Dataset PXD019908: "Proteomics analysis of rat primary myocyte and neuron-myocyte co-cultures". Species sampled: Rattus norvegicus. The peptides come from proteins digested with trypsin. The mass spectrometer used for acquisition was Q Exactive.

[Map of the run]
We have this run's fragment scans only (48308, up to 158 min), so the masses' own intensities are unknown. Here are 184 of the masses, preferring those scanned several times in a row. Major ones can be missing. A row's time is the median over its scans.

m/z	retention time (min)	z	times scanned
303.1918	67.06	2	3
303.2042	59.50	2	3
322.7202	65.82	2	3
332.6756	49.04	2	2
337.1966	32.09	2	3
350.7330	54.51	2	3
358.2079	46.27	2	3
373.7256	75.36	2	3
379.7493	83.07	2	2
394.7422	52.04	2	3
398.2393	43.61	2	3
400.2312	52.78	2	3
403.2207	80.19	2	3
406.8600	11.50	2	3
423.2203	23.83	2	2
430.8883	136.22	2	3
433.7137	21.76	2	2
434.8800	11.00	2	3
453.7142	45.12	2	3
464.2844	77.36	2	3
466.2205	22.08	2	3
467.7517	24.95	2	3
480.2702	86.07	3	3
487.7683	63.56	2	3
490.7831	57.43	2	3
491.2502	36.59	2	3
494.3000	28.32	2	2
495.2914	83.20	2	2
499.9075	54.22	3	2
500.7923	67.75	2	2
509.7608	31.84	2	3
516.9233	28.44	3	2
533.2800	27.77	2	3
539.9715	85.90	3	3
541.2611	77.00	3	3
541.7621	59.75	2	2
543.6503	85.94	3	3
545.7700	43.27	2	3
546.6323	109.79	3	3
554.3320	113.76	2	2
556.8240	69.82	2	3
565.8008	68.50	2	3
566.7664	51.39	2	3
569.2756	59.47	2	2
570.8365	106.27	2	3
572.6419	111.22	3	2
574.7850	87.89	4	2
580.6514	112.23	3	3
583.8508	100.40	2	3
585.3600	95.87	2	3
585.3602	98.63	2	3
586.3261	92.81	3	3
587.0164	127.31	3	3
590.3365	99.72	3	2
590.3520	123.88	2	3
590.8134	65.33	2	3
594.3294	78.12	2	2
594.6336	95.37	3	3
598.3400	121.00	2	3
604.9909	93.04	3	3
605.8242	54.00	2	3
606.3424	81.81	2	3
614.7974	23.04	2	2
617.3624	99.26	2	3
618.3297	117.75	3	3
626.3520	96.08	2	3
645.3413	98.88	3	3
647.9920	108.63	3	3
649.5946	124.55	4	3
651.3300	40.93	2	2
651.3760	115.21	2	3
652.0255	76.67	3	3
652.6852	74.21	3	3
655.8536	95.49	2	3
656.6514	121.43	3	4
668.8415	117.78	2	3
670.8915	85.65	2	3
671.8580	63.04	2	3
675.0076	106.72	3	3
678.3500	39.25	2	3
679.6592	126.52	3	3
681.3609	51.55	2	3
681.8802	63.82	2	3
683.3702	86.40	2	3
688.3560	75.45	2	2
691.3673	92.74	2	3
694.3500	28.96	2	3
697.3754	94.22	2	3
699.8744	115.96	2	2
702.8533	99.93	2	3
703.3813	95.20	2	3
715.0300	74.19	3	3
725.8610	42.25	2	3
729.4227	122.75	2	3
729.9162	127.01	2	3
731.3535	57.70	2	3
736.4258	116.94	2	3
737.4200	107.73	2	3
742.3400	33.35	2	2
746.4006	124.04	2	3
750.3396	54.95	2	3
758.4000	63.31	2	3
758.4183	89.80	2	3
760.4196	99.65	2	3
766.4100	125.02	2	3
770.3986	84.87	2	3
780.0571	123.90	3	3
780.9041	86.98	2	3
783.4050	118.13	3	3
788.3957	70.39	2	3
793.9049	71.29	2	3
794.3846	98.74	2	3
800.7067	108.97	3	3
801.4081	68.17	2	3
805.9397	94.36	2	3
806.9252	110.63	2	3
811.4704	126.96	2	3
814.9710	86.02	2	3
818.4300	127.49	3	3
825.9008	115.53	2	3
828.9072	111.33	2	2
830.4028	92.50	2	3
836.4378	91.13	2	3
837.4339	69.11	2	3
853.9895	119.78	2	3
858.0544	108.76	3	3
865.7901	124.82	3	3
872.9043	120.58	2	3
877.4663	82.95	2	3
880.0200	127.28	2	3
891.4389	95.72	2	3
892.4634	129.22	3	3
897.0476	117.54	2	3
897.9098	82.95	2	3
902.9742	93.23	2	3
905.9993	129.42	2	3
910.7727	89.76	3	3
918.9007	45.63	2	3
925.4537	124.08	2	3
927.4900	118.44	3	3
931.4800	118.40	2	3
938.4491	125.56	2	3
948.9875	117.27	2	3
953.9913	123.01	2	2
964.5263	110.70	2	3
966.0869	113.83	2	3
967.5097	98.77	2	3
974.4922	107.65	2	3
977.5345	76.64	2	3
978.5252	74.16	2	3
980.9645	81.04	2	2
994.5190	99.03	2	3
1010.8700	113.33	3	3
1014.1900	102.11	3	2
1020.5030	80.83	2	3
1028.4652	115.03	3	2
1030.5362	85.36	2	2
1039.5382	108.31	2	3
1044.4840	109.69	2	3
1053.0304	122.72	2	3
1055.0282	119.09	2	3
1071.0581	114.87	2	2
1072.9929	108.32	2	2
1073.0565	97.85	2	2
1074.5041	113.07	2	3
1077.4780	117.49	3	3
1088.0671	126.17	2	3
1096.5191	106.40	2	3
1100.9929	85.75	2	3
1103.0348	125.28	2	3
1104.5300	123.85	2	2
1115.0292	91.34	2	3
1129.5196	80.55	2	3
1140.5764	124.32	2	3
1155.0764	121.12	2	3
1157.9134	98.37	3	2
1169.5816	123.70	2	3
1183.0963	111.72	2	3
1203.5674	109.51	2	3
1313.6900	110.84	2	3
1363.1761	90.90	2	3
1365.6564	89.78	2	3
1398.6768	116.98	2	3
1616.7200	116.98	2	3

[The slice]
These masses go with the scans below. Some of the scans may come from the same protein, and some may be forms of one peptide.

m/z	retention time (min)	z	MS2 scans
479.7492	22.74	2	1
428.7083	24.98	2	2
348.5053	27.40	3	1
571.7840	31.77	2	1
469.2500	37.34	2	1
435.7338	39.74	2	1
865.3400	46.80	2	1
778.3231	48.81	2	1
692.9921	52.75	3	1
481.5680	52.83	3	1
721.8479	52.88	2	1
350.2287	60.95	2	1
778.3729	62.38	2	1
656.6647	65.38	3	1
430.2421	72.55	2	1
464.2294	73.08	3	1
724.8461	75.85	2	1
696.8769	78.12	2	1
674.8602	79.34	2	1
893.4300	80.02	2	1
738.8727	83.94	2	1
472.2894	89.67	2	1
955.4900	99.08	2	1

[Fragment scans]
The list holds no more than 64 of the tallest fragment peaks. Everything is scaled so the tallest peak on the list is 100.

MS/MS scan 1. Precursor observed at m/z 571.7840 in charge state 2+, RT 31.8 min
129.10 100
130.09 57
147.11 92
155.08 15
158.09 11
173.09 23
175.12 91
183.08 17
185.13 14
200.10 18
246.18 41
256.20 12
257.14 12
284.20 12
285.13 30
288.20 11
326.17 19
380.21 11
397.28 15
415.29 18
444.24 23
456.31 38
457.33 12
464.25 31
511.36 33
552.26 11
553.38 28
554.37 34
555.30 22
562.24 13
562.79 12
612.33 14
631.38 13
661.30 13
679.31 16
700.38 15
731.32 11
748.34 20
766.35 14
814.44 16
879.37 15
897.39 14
Ion assignments: y1 +K = 147.11; y2 +V = 246.18; y4 +SM = 464.25; y6 +HV = 700.38; y7 +N = 814.44; b6 = 679.31; b7 +S = 766.35; b8 +M = 897.39; y1-H2O = 129.10; y1-NH3 = 130.09; b2-H2O = 183.08; b5-H2O = 562.24; b6-H2O = 661.30; b7-H2O = 748.34; b8-H2O = 879.37; a2 = 173.09; precursor-H2O++ = 562.79
Peptide matches:
- EAQNHVSMVK, probability 0.99
From: Nebulette (Nebl, A0A8I6B580)

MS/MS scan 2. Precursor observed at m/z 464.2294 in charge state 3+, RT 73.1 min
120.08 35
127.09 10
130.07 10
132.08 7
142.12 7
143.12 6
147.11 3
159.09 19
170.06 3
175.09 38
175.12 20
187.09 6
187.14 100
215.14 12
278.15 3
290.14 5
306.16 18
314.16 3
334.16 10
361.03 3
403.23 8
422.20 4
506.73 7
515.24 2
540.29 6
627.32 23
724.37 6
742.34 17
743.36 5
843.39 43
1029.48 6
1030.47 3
Ion assignments: y1 +R = 175.12; y2 +D = 290.14; y3 +L = 403.23; y4 +H = 540.29; y5 +S = 627.32; y5++ = 314.16; y6 +D = 742.34; y7 +T = 843.39; y7++ = 422.20; y8 +W = 1029.48; y8++ = 515.24; b2 +TI = 215.14; y8-NH3++ = 506.73; a2 = 187.14; int FW-CO = 306.16; int FW = 334.16; Imm-F = 120.08; Imm-W = 159.09
Peptide matches:
- TIFWTDSHLDR, probability 0.99
From: Nidogen 1 (Nid1, F1LM84)

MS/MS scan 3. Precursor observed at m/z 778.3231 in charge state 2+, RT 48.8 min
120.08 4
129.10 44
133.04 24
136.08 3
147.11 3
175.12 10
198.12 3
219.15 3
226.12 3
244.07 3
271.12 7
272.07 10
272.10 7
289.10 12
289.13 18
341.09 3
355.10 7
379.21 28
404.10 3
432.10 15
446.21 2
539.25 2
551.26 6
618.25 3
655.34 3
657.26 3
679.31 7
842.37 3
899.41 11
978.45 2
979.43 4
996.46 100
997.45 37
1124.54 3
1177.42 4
Ion assignments: y1 +R = 175.12; y3 +GF = 379.21; y5 +GD = 551.26; y6 +Q = 679.31; y7 +Y = 842.37; y8 +G = 899.41; y9 +P = 996.46; y10 +K = 1124.54; b2 +C[+57.0215]Q[-17.0265] = 272.07; b3 +C[+57.0215] = 432.10; b5 +KP = 657.26; y9-H2O = 978.45; y9-NH3 = 979.43; a1 = 133.04; a2 = 244.07; a3 = 404.10; int C[+57.0215]K = 289.13; int PGYQ = 446.21; int PGYQGD = 618.25; Imm-F = 120.08; Imm-Y = 136.08
Peptide matches:
- C[+57.0215]Q[-17.0265]C[+57.0215]KPGYQGDGFR, probability 0.75
From: Nidogen 1 (Nid1, F1LM84), if the peptide is right

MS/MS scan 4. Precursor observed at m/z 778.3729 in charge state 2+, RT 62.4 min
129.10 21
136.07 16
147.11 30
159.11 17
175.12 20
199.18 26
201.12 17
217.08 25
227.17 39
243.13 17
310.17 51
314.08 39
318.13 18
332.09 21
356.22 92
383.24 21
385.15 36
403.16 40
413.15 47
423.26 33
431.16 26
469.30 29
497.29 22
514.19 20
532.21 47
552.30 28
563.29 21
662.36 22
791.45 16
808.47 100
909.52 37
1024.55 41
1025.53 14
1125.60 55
Ion assignments: y1 +K = 147.11; y3 +HV = 383.24; y4 +N = 497.29; y7 +PTL = 808.47; y8 +T = 909.52; y9 +D = 1024.55; y10 +T = 1125.60; y10++ = 563.29; b3 +C[+39.9949]TS = 332.09; b4 +V = 431.16; b5 +T = 532.21; y1-H2O = 129.10; y7-NH3 = 791.45; b3-H2O = 314.08; b4-H2O = 413.15; b5-H2O = 514.19; a4 = 403.16; int VT = 201.12; int TD = 217.08; int TDT = 318.13
Peptide matches:
- C[+39.9949]TSVTDTPTLNHVK, probability 0.70
From: Nebulette (Nebl, A0A8I6B580), if the peptide is right

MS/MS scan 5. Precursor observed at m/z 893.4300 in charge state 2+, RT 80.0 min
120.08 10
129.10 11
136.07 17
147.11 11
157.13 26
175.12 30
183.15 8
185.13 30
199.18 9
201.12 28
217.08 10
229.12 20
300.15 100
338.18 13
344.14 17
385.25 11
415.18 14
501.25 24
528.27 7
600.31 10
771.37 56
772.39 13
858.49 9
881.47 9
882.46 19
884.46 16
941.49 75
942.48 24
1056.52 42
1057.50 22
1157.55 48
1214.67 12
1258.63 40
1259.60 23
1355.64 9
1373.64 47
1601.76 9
Ion assignments: y1 +R = 175.12; y2 +Y = 338.18; y3 +Y = 501.25; y4 +V = 600.31; y6 +GN = 771.37; y7 +L = 884.46; y8 +G = 941.49; y9 +D = 1056.52; y10 +T = 1157.55; y11 +T = 1258.63; y12 +D = 1373.64; y14 +DL = 1601.76; b2 +LA = 185.13; b3 +D = 300.15; b5 +LD = 528.27; y12-H2O = 1355.64; a2 = 157.13; int DLD = 344.14; int ADLD = 415.18; Imm-Y = 136.07
Peptide matches:
- LADLDTTDGLGNVYYR, probability 0.99
From: Nidogen 1 (Nid1, F1LM84)

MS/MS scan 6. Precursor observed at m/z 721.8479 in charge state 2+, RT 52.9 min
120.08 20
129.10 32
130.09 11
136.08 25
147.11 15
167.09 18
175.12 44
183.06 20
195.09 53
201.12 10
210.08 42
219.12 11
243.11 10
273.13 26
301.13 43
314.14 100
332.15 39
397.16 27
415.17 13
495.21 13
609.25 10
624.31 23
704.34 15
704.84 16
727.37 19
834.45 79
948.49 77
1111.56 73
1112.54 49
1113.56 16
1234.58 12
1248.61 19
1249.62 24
Ion assignments: y1 +R = 175.12; y6 = 624.31; y8 +PL = 834.45; y9 +N = 948.49; y10 +Y = 1111.56; y11 +H = 1248.61; b2 +GH = 195.09; b3 +H = 332.15; b4 +Y = 495.21; b5 +N = 609.25; b3-H2O = 314.14; a2 = 167.09; int HY-CO = 273.13; int HY = 301.13; int HYN = 415.17; Imm-F = 120.08; Imm-Y = 136.08
Peptide matches:
- GHHYNPLGSASFR, probability 0.99
From: Nebulette (Nebl, A0A8I6B580)

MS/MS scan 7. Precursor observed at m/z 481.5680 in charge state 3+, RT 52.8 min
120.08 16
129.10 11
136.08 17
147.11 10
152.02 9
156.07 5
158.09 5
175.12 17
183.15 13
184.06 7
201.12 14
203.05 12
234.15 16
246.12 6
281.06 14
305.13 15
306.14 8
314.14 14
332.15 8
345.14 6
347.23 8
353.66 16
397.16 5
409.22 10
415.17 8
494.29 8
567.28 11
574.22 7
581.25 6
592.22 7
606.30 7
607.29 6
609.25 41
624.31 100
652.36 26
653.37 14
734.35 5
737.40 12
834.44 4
The same neutral mass as scan 6, at another charge and at about the same time. Recurring here: scan 6's b3, b5, y1, y6 and y8.
Ion assignments: y1 +R = 175.12; y3 +SF = 409.22; y5 +SA = 567.28; y6 +G = 624.31; y7 +L = 737.40; y8 +P = 834.44; b3 +GHH = 332.15; b5 +YN = 609.25; b5++ = 305.13; b6++ +P = 353.66; y1-NH3 = 158.09; y6-H2O = 606.30; y6-NH3 = 607.29; b3-H2O = 314.14; b5-NH3 = 592.22; b6-NH3++ = 345.14; a5 = 581.25; int ASF = 306.14; int HYN = 415.17; Imm-F = 120.08; Imm-Y = 136.08
Peptide matches:
- GHHYNPLGSASFR, probability 0.99
From: Nebulette (Nebl, A0A8I6B580)

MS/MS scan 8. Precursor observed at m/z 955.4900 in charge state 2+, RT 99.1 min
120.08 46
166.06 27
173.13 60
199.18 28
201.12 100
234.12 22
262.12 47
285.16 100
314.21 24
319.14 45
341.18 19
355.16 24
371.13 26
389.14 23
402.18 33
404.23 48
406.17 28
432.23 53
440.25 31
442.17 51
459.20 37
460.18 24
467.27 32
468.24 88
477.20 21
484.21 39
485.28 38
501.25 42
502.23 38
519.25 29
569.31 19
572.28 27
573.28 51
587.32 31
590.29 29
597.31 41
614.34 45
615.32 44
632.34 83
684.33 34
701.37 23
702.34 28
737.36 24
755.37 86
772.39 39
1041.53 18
Ion assignments: -
Peptide matches: no reliable match

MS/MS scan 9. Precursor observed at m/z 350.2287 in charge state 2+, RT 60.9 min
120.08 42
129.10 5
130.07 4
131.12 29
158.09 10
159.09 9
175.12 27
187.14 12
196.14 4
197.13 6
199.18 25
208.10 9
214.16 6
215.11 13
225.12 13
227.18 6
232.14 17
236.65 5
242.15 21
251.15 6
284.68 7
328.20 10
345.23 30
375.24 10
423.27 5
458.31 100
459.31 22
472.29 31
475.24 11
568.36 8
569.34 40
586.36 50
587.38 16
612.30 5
Ion assignments: y1 +R = 175.12; y2 +G = 232.14; y3 +L = 345.23; y4 +L = 458.31; y6 +AG = 586.36; b3 +LAG = 242.15; y1-NH3 = 158.09; y2-NH3 = 215.11; y3-NH3 = 328.20; y6-NH3 = 569.34; a3 = 214.16; int LL-CO = 199.18; int LL = 227.18
Peptide matches:
- LAGLLGR, probability 0.35
- LAGLIGR, probability 0.35
- LAGLGLR, probability 0.20
From: RCG21227, isoform CRA_a (Fbrsl1, A6J2A4), if the peptide is right

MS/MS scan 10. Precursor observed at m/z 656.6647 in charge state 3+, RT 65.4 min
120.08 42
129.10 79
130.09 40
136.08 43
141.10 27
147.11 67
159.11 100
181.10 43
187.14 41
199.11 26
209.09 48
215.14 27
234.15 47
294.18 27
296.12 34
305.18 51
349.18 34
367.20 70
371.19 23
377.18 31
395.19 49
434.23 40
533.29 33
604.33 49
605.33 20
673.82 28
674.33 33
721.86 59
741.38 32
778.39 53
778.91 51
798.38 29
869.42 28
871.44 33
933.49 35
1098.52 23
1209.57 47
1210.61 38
Ion assignments: y1 +K = 147.11; y2 +S = 234.15; y3 +A = 305.18; y4 +E = 434.23; y5 +V = 533.29; y6 +A = 604.33; y7 +H = 741.38; y7++ = 371.19; y13++ = 721.86; y14++ +I = 778.39; y16++ +SV = 871.44; y1-H2O = 129.10; y1-NH3 = 130.09; b2-H2O = 209.09; b3-H2O = 296.12; b4-H2O = 395.19; b9-H2O = 933.49; b11-H2O = 1209.57; b12-H2O++ = 673.82; b12-NH3++ = 674.33; a2 = 199.11; Imm-F = 120.08
Peptide matches:
- EPSVIGRPDFEHAVEASK, probability 0.99
From: Nebulette (Nebl, A0A8I6B580)

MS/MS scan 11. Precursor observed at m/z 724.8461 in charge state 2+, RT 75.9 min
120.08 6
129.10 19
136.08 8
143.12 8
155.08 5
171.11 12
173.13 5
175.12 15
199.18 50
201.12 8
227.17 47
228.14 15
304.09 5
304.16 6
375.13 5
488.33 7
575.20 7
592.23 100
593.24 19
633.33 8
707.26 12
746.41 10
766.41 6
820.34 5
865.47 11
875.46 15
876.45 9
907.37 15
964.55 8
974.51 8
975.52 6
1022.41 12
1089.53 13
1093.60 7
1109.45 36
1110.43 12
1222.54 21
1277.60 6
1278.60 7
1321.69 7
Ion assignments: y1 +R = 175.12; y4 +PC[+57.0215]C[+57.0215] = 592.23; y5 +D = 707.26; y6 +L = 820.34; y7 +S = 907.37; y8 +D = 1022.41; y9 +S = 1109.45; y10 +I = 1222.54; b2 +IL = 227.17; y4-NH3 = 575.20; a2 = 199.18; int IS-CO = 173.13; int IS = 201.12
Peptide matches:
- ILISDSLDPC[+57.0215]C[+57.0215]R, probability 0.99
From: D-3-phosphoglycerate dehydrogenase (Phgdh, O08651)
Likely interfering peptide: VAGMDVELTVEER (2+, m/z 724.36): b2 = 171.11; y2 = 304.16; y6 = 746.41; y8 = 974.51; y9 = 1089.53; y11 = 1277.60

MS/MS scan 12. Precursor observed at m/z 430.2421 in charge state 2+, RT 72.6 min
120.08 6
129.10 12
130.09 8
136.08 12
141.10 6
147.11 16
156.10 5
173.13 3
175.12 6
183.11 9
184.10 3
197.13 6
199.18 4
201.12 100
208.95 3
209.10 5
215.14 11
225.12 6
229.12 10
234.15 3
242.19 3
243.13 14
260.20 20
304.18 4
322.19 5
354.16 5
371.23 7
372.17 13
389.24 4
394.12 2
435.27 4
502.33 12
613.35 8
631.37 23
Ion assignments: y1 +K = 147.11; y2 +I = 260.20; y3 +E = 389.24; y4 +L = 502.33; y5 +E = 631.37; b2 +DL = 229.12; y1-H2O = 129.10; y1-NH3 = 130.09; y2-H2O = 242.19; y3-H2O = 371.23; y5-H2O = 613.35; a2 = 201.12; int LE-CO = 215.14; int LE-H2O = 225.12; int LE = 243.13; int ELE-H2O = 354.16; int ELE = 372.17
Peptide matches:
- DLELEIK, probability 0.99
From: Nebulette (Nebl, A0A8I6B580)

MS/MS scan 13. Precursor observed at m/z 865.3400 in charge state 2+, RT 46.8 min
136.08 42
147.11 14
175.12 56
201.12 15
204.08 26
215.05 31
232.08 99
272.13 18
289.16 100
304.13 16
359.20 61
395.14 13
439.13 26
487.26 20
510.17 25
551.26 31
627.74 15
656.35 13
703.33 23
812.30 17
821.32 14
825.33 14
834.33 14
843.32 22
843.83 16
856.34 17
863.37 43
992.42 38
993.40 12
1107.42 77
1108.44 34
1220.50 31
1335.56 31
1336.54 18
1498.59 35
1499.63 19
Ion assignments: y1 +R = 175.12; y3 +PS = 359.20; y4 +Q = 487.26; y6 +SE = 703.33; y7 +C[+57.0215] = 863.37; y8 +E = 992.42; y9 +D = 1107.42; y10 +I = 1220.50; y11 +D = 1335.56; y12 +Y = 1498.59; b2 +AC[+57.0215] = 232.08; b3 +Y = 395.14; b4 +D = 510.17; y13-NH3++ = 821.32; a2 = 204.08; precursor-H2O++ = 856.34; int C[+57.0215]YD = 439.13; Imm-Y = 136.08
Peptide matches:
- AC[+57.0215]YDIDEC[+57.0215]SEQPSR, probability 0.99
From: Nidogen 1 (Nid1, F1LM84)

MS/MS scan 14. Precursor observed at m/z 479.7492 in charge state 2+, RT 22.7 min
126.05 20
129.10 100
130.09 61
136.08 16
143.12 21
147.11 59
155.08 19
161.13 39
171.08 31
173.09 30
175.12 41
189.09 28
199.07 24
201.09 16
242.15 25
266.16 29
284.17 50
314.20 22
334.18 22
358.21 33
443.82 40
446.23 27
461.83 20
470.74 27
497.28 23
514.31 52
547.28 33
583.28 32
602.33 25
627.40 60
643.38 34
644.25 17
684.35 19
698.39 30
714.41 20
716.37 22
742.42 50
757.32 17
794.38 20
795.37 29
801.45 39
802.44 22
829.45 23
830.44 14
Ion assignments: y1 +K = 147.11; y3 +PN = 358.21; y4 +R = 514.31; y5 +I = 627.40; y5++ = 314.20; y6 +D = 742.42; y7 +S = 829.45; y1-H2O = 129.10; y1-NH3 = 130.09; y4-NH3 = 497.28; b2-H2O = 199.07; b5-H2O = 583.28; b7-H2O = 794.38; b7-NH3 = 795.37; a2 = 189.09; precursor-H2O++ = 470.74
Peptide matches:
- ESDIRPNK, probability 0.98
From: [F-actin]-monooxygenase MICAL2 (Mical2, D4A1F2)

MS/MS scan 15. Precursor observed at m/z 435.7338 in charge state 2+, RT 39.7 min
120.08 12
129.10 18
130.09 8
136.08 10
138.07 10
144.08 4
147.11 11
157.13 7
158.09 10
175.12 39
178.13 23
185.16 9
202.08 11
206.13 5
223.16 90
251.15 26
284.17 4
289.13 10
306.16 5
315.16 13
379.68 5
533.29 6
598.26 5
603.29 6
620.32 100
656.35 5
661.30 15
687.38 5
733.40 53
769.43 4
Ion assignments: y1 +R = 175.12; y2 +M = 306.16; y4 +NL = 533.29; y5 +S = 620.32; y6 +I = 733.40; b2 +HI = 251.15; y1-NH3 = 158.09; y2-NH3 = 289.13; y5-NH3 = 603.29; a2 = 223.16; int SN = 202.08; int ISN = 315.16
Peptide matches:
- HISNLMR, probability 0.99
From: Nebulette (Nebl, A0A8I6B580)

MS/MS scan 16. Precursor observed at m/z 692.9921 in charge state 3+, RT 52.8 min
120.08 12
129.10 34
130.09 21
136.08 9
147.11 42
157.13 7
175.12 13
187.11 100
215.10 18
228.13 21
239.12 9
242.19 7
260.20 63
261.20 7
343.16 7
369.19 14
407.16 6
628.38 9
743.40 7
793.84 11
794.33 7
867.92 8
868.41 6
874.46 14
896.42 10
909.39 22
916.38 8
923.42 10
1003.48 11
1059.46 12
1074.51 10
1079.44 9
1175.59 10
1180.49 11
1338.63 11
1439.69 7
Ion assignments: y1 +K = 147.11; y2 +I = 260.20; y5 +RPD = 628.38; y6 +D = 743.40; y7 +M = 874.46; y8 +E = 1003.48; y9 +A = 1074.51; y10 +T = 1175.59; y11 +Y = 1338.63; y12 +T = 1439.69; y15++ +GTH = 867.92; b2 +DV = 215.10; b3 +Q = 343.16; b16++ = 909.39; y1-H2O = 129.10; y1-NH3 = 130.09; y2-H2O = 242.19; y4-NH3++ = 228.13; y16-NH3++ = 923.42; b14-H2O++ = 794.33; a2 = 187.11; int TH = 239.12; int DRP = 369.19; Imm-Y = 136.08
Peptide matches:
- DVQGTHTYTAEMDRPDIK, probability 0.99
From: Nebulette (Nebl, A0A8I6B580)

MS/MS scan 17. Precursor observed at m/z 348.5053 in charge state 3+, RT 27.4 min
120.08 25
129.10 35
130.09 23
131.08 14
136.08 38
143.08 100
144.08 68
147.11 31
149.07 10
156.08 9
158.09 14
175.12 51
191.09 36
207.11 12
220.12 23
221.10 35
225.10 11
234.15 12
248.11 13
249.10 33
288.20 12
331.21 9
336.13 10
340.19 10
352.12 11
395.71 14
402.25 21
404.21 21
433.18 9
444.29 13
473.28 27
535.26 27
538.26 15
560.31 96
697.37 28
Ion assignments: y1 +R = 175.12; y2 +L = 288.20; y3 +N = 402.25; y4 +A = 473.28; y5 +S = 560.31; y6 +H = 697.37; y1-NH3 = 158.09; y6-H2O++ = 340.19; y7-H2O++ = 404.21; a2 = 191.09
Peptide matches:
- SMQHSANLR, probability 0.99
From: Nebulette (Nebl, A0A8I6B580)

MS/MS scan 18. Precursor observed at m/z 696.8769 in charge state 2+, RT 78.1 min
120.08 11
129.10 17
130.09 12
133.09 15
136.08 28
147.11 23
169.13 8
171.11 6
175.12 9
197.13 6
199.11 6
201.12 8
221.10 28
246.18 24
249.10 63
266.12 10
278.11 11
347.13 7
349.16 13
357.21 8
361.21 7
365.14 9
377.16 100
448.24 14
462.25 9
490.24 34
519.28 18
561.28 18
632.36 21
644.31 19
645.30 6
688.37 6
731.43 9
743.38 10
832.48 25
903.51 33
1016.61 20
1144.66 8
Ion assignments: y1 +K = 147.11; y2 +V = 246.18; y3 +D = 361.21; y4 +S = 448.24; y5 +A = 519.28; y6 +L = 632.36; y7 +V = 731.43; y8 +T = 832.48; y9 +A = 903.51; y10 +L = 1016.61; y11 +Q = 1144.66; b2 +[-17.0265]-QH = 249.10; b3 +Q = 377.16; b4 +L = 490.24; b5 +A = 561.28; y1-H2O = 129.10; y1-NH3 = 130.09; y7-H2O++ = 357.21; b6-H2O = 644.31; b6-NH3 = 645.30; b7-H2O = 743.38; a2 = 221.10; a3 = 349.16; a4 = 462.25; precursor-NH3++ = 688.37; int TV = 201.12; int HQ = 266.12
Peptide matches:
- [-17.0265]-QHQLATVLASDVK, probability 0.99
From: Nebulette (Nebl, A0A8I6B580)

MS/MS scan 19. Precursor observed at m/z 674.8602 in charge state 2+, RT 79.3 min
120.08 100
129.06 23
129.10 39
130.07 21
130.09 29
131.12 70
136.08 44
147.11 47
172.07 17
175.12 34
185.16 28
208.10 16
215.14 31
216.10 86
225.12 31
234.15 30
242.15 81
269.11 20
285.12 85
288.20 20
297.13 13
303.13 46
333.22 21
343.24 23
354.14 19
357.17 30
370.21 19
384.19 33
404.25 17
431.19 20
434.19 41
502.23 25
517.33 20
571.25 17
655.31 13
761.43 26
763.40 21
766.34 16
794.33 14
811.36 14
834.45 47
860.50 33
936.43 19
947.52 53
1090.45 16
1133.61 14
Ion assignments: y1 +K = 147.11; y2 +S = 234.15; y3 +V = 333.22; y4 +A = 404.25; y5 +L = 517.33; y7 +MD = 763.40; y8 +A = 834.45; y9 +I = 947.52; y11 +SV = 1133.61; b2 +TN = 216.10; b3 +S = 303.13; y1-H2O = 129.10; y1-NH3 = 130.09; b3-H2O = 285.12; b4-H2O = 384.19; int IAMD = 431.19
Peptide matches:
- TNSVIAMDLAVSK, probability 0.99
From: Nidogen 1 (Nid1, F1LM84)

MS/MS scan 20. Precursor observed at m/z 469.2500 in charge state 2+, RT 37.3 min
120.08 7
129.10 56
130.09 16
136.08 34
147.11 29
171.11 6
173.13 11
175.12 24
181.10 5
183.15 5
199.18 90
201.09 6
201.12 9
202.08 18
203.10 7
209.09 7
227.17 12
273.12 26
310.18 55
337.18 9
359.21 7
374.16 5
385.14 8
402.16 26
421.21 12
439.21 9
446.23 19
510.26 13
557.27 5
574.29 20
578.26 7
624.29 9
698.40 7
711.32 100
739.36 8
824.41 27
Ion assignments: y1 +K = 147.11; y2 +Y = 310.18; y3 +E = 439.21; y4 +A = 510.26; y5 +N = 624.29; y6 +S = 711.32; y7 +I = 824.41; b2 +II = 227.17; y1-H2O = 129.10; y1-NH3 = 130.09; y3-H2O = 421.21; a2 = 199.18; int IS-CO = 173.13; int AE = 201.09; int IS = 201.12; int SN = 202.08; int SNA = 273.12; int SNAE = 402.16; Imm-Y = 136.08
Peptide matches:
- IISNAEYK, probability 0.90
From: Nebulette (Nebl, A0A8I6B580)

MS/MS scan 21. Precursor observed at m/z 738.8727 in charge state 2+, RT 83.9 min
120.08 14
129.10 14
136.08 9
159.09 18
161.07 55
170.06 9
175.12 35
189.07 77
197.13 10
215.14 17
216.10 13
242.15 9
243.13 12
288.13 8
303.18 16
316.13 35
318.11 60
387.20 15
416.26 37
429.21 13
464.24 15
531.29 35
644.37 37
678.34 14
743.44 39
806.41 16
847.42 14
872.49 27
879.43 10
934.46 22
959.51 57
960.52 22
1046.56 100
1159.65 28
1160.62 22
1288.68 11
Ion assignments: y1 +R = 175.12; y2 +Q = 303.18; y3 +I = 416.26; y4 +D = 531.29; y5 +L = 644.37; y6 +V = 743.44; y7 +E = 872.49; y8 +S = 959.51; y9 +S = 1046.56; y10 +L = 1159.65; y11 +E = 1288.68; b2 +GM = 189.07; b3 +E = 318.11; a2 = 161.07; int EL-CO = 215.14; int IQ = 242.15; int EL = 243.13
Peptide matches:
- GMELSSEVLDIQR, probability 0.99
From: Nebulette (Nebl, A0A8I6B580)

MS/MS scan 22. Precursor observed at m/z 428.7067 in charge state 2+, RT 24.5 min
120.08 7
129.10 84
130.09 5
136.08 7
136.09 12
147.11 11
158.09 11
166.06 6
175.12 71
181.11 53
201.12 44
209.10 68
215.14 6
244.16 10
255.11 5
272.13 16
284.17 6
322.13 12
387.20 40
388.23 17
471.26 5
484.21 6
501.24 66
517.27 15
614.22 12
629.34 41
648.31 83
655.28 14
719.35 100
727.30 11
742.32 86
Ion assignments: y1 +R = 175.12; y3 +VN = 388.23; y4 +E = 517.27; y5 +M = 648.31; y6 +A = 719.35; b2 +HA = 209.10; y1-NH3 = 158.09; y2-NH3 = 272.13; b3-H2O = 322.13; a2 = 181.11
Peptide matches:
- HAMEVNR, probability 0.99
From: Nebulette (Nebl, A0A8I6B580)

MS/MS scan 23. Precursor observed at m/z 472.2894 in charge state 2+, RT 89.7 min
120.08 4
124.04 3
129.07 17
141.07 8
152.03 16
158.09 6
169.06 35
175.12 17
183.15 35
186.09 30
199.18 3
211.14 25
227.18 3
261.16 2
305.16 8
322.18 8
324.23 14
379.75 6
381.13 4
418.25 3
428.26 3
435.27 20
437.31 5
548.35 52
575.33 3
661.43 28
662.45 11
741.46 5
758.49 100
Ion assignments: y1 +R = 175.12; y2 +F = 322.18; y3 +L = 435.27; y4 +L = 548.35; y5 +L = 661.43; y6 +P = 758.49; y6++ = 379.75; b2 +GQ = 186.09; y2-NH3 = 305.16; y3-NH3 = 418.25; y6-NH3 = 741.46; b2-NH3 = 169.06; a2 = 158.09; int PL-CO = 183.15; int LL-CO = 199.18; int PL = 211.14; int LL = 227.18; int LF = 261.16; int PLLL = 437.31; Imm-F = 120.08
Peptide matches:
- GQPLLLFR, probability 0.99
From: D-3-phosphoglycerate dehydrogenase (Phgdh, O08651)

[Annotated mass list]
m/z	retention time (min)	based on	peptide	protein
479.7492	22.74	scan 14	ESDIRPNK	Mical2
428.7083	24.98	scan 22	HAMEVNR	Nebl
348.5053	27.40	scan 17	SMQHSANLR	Nebl
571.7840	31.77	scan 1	EAQNHVSMVK	Nebl
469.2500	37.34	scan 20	IISNAEYK	Nebl
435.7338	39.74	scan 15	HISNLMR	Nebl
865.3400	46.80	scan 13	AC[+57.0215]YDIDEC[+57.0215]SEQPSR	Nid1
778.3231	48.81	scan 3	C[+57.0215]Q[-17.0265]C[+57.0215]KPGYQGDGFR (uncertain)	Nid1, if the peptide is right
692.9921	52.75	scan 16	DVQGTHTYTAEMDRPDIK	Nebl
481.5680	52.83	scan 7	GHHYNPLGSASFR	Nebl
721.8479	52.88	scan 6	GHHYNPLGSASFR	Nebl
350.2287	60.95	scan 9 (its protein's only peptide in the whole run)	LAGLLGR (only a guess)	Fbrsl1, if the peptide is right (rests on one peptide)
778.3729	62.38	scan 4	C[+39.9949]TSVTDTPTLNHVK (uncertain)	Nebl, if the peptide is right
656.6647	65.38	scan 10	EPSVIGRPDFEHAVEASK	Nebl
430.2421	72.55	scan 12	DLELEIK	Nebl
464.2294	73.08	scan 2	TIFWTDSHLDR	Nid1
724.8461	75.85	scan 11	ILISDSLDPC[+57.0215]C[+57.0215]R	Phgdh
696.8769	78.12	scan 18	[-17.0265]-QHQLATVLASDVK	Nebl
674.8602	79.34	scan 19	TNSVIAMDLAVSK	Nid1
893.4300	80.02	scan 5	LADLDTTDGLGNVYYR	Nid1
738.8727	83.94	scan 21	GMELSSEVLDIQR	Nebl
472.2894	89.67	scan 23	GQPLLLFR	Phgdh
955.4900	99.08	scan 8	unlabelled	-

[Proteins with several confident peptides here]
- Scans 1, 6, 7, 10, 12, 15, 16, 17, 18, 20, 21 and 22: 11 peptides of Nebulette (Nebl, A0A8I6B580). These scans cover residues 150-156, 166-183, 191-198, 207-224, 243-268, 402-408, 424-436, 452-458, 713-722 and 806-814 of its 871 residues. Scan 4 may belong here too.
- Scans 2, 5, 13 and 19: 4 peptides of Nidogen 1 (Nid1, F1LM84). These scans cover residues 108-123, 706-719, 1033-1043 and 1169-1181 of its 1246 residues. Scan 3 may belong here too.
- Scans 11 and 23: 2 peptides of D-3-phosphoglycerate dehydrogenase (Phgdh, O08651). These scans cover residues 9-20 and 462-469 of its 533 residues.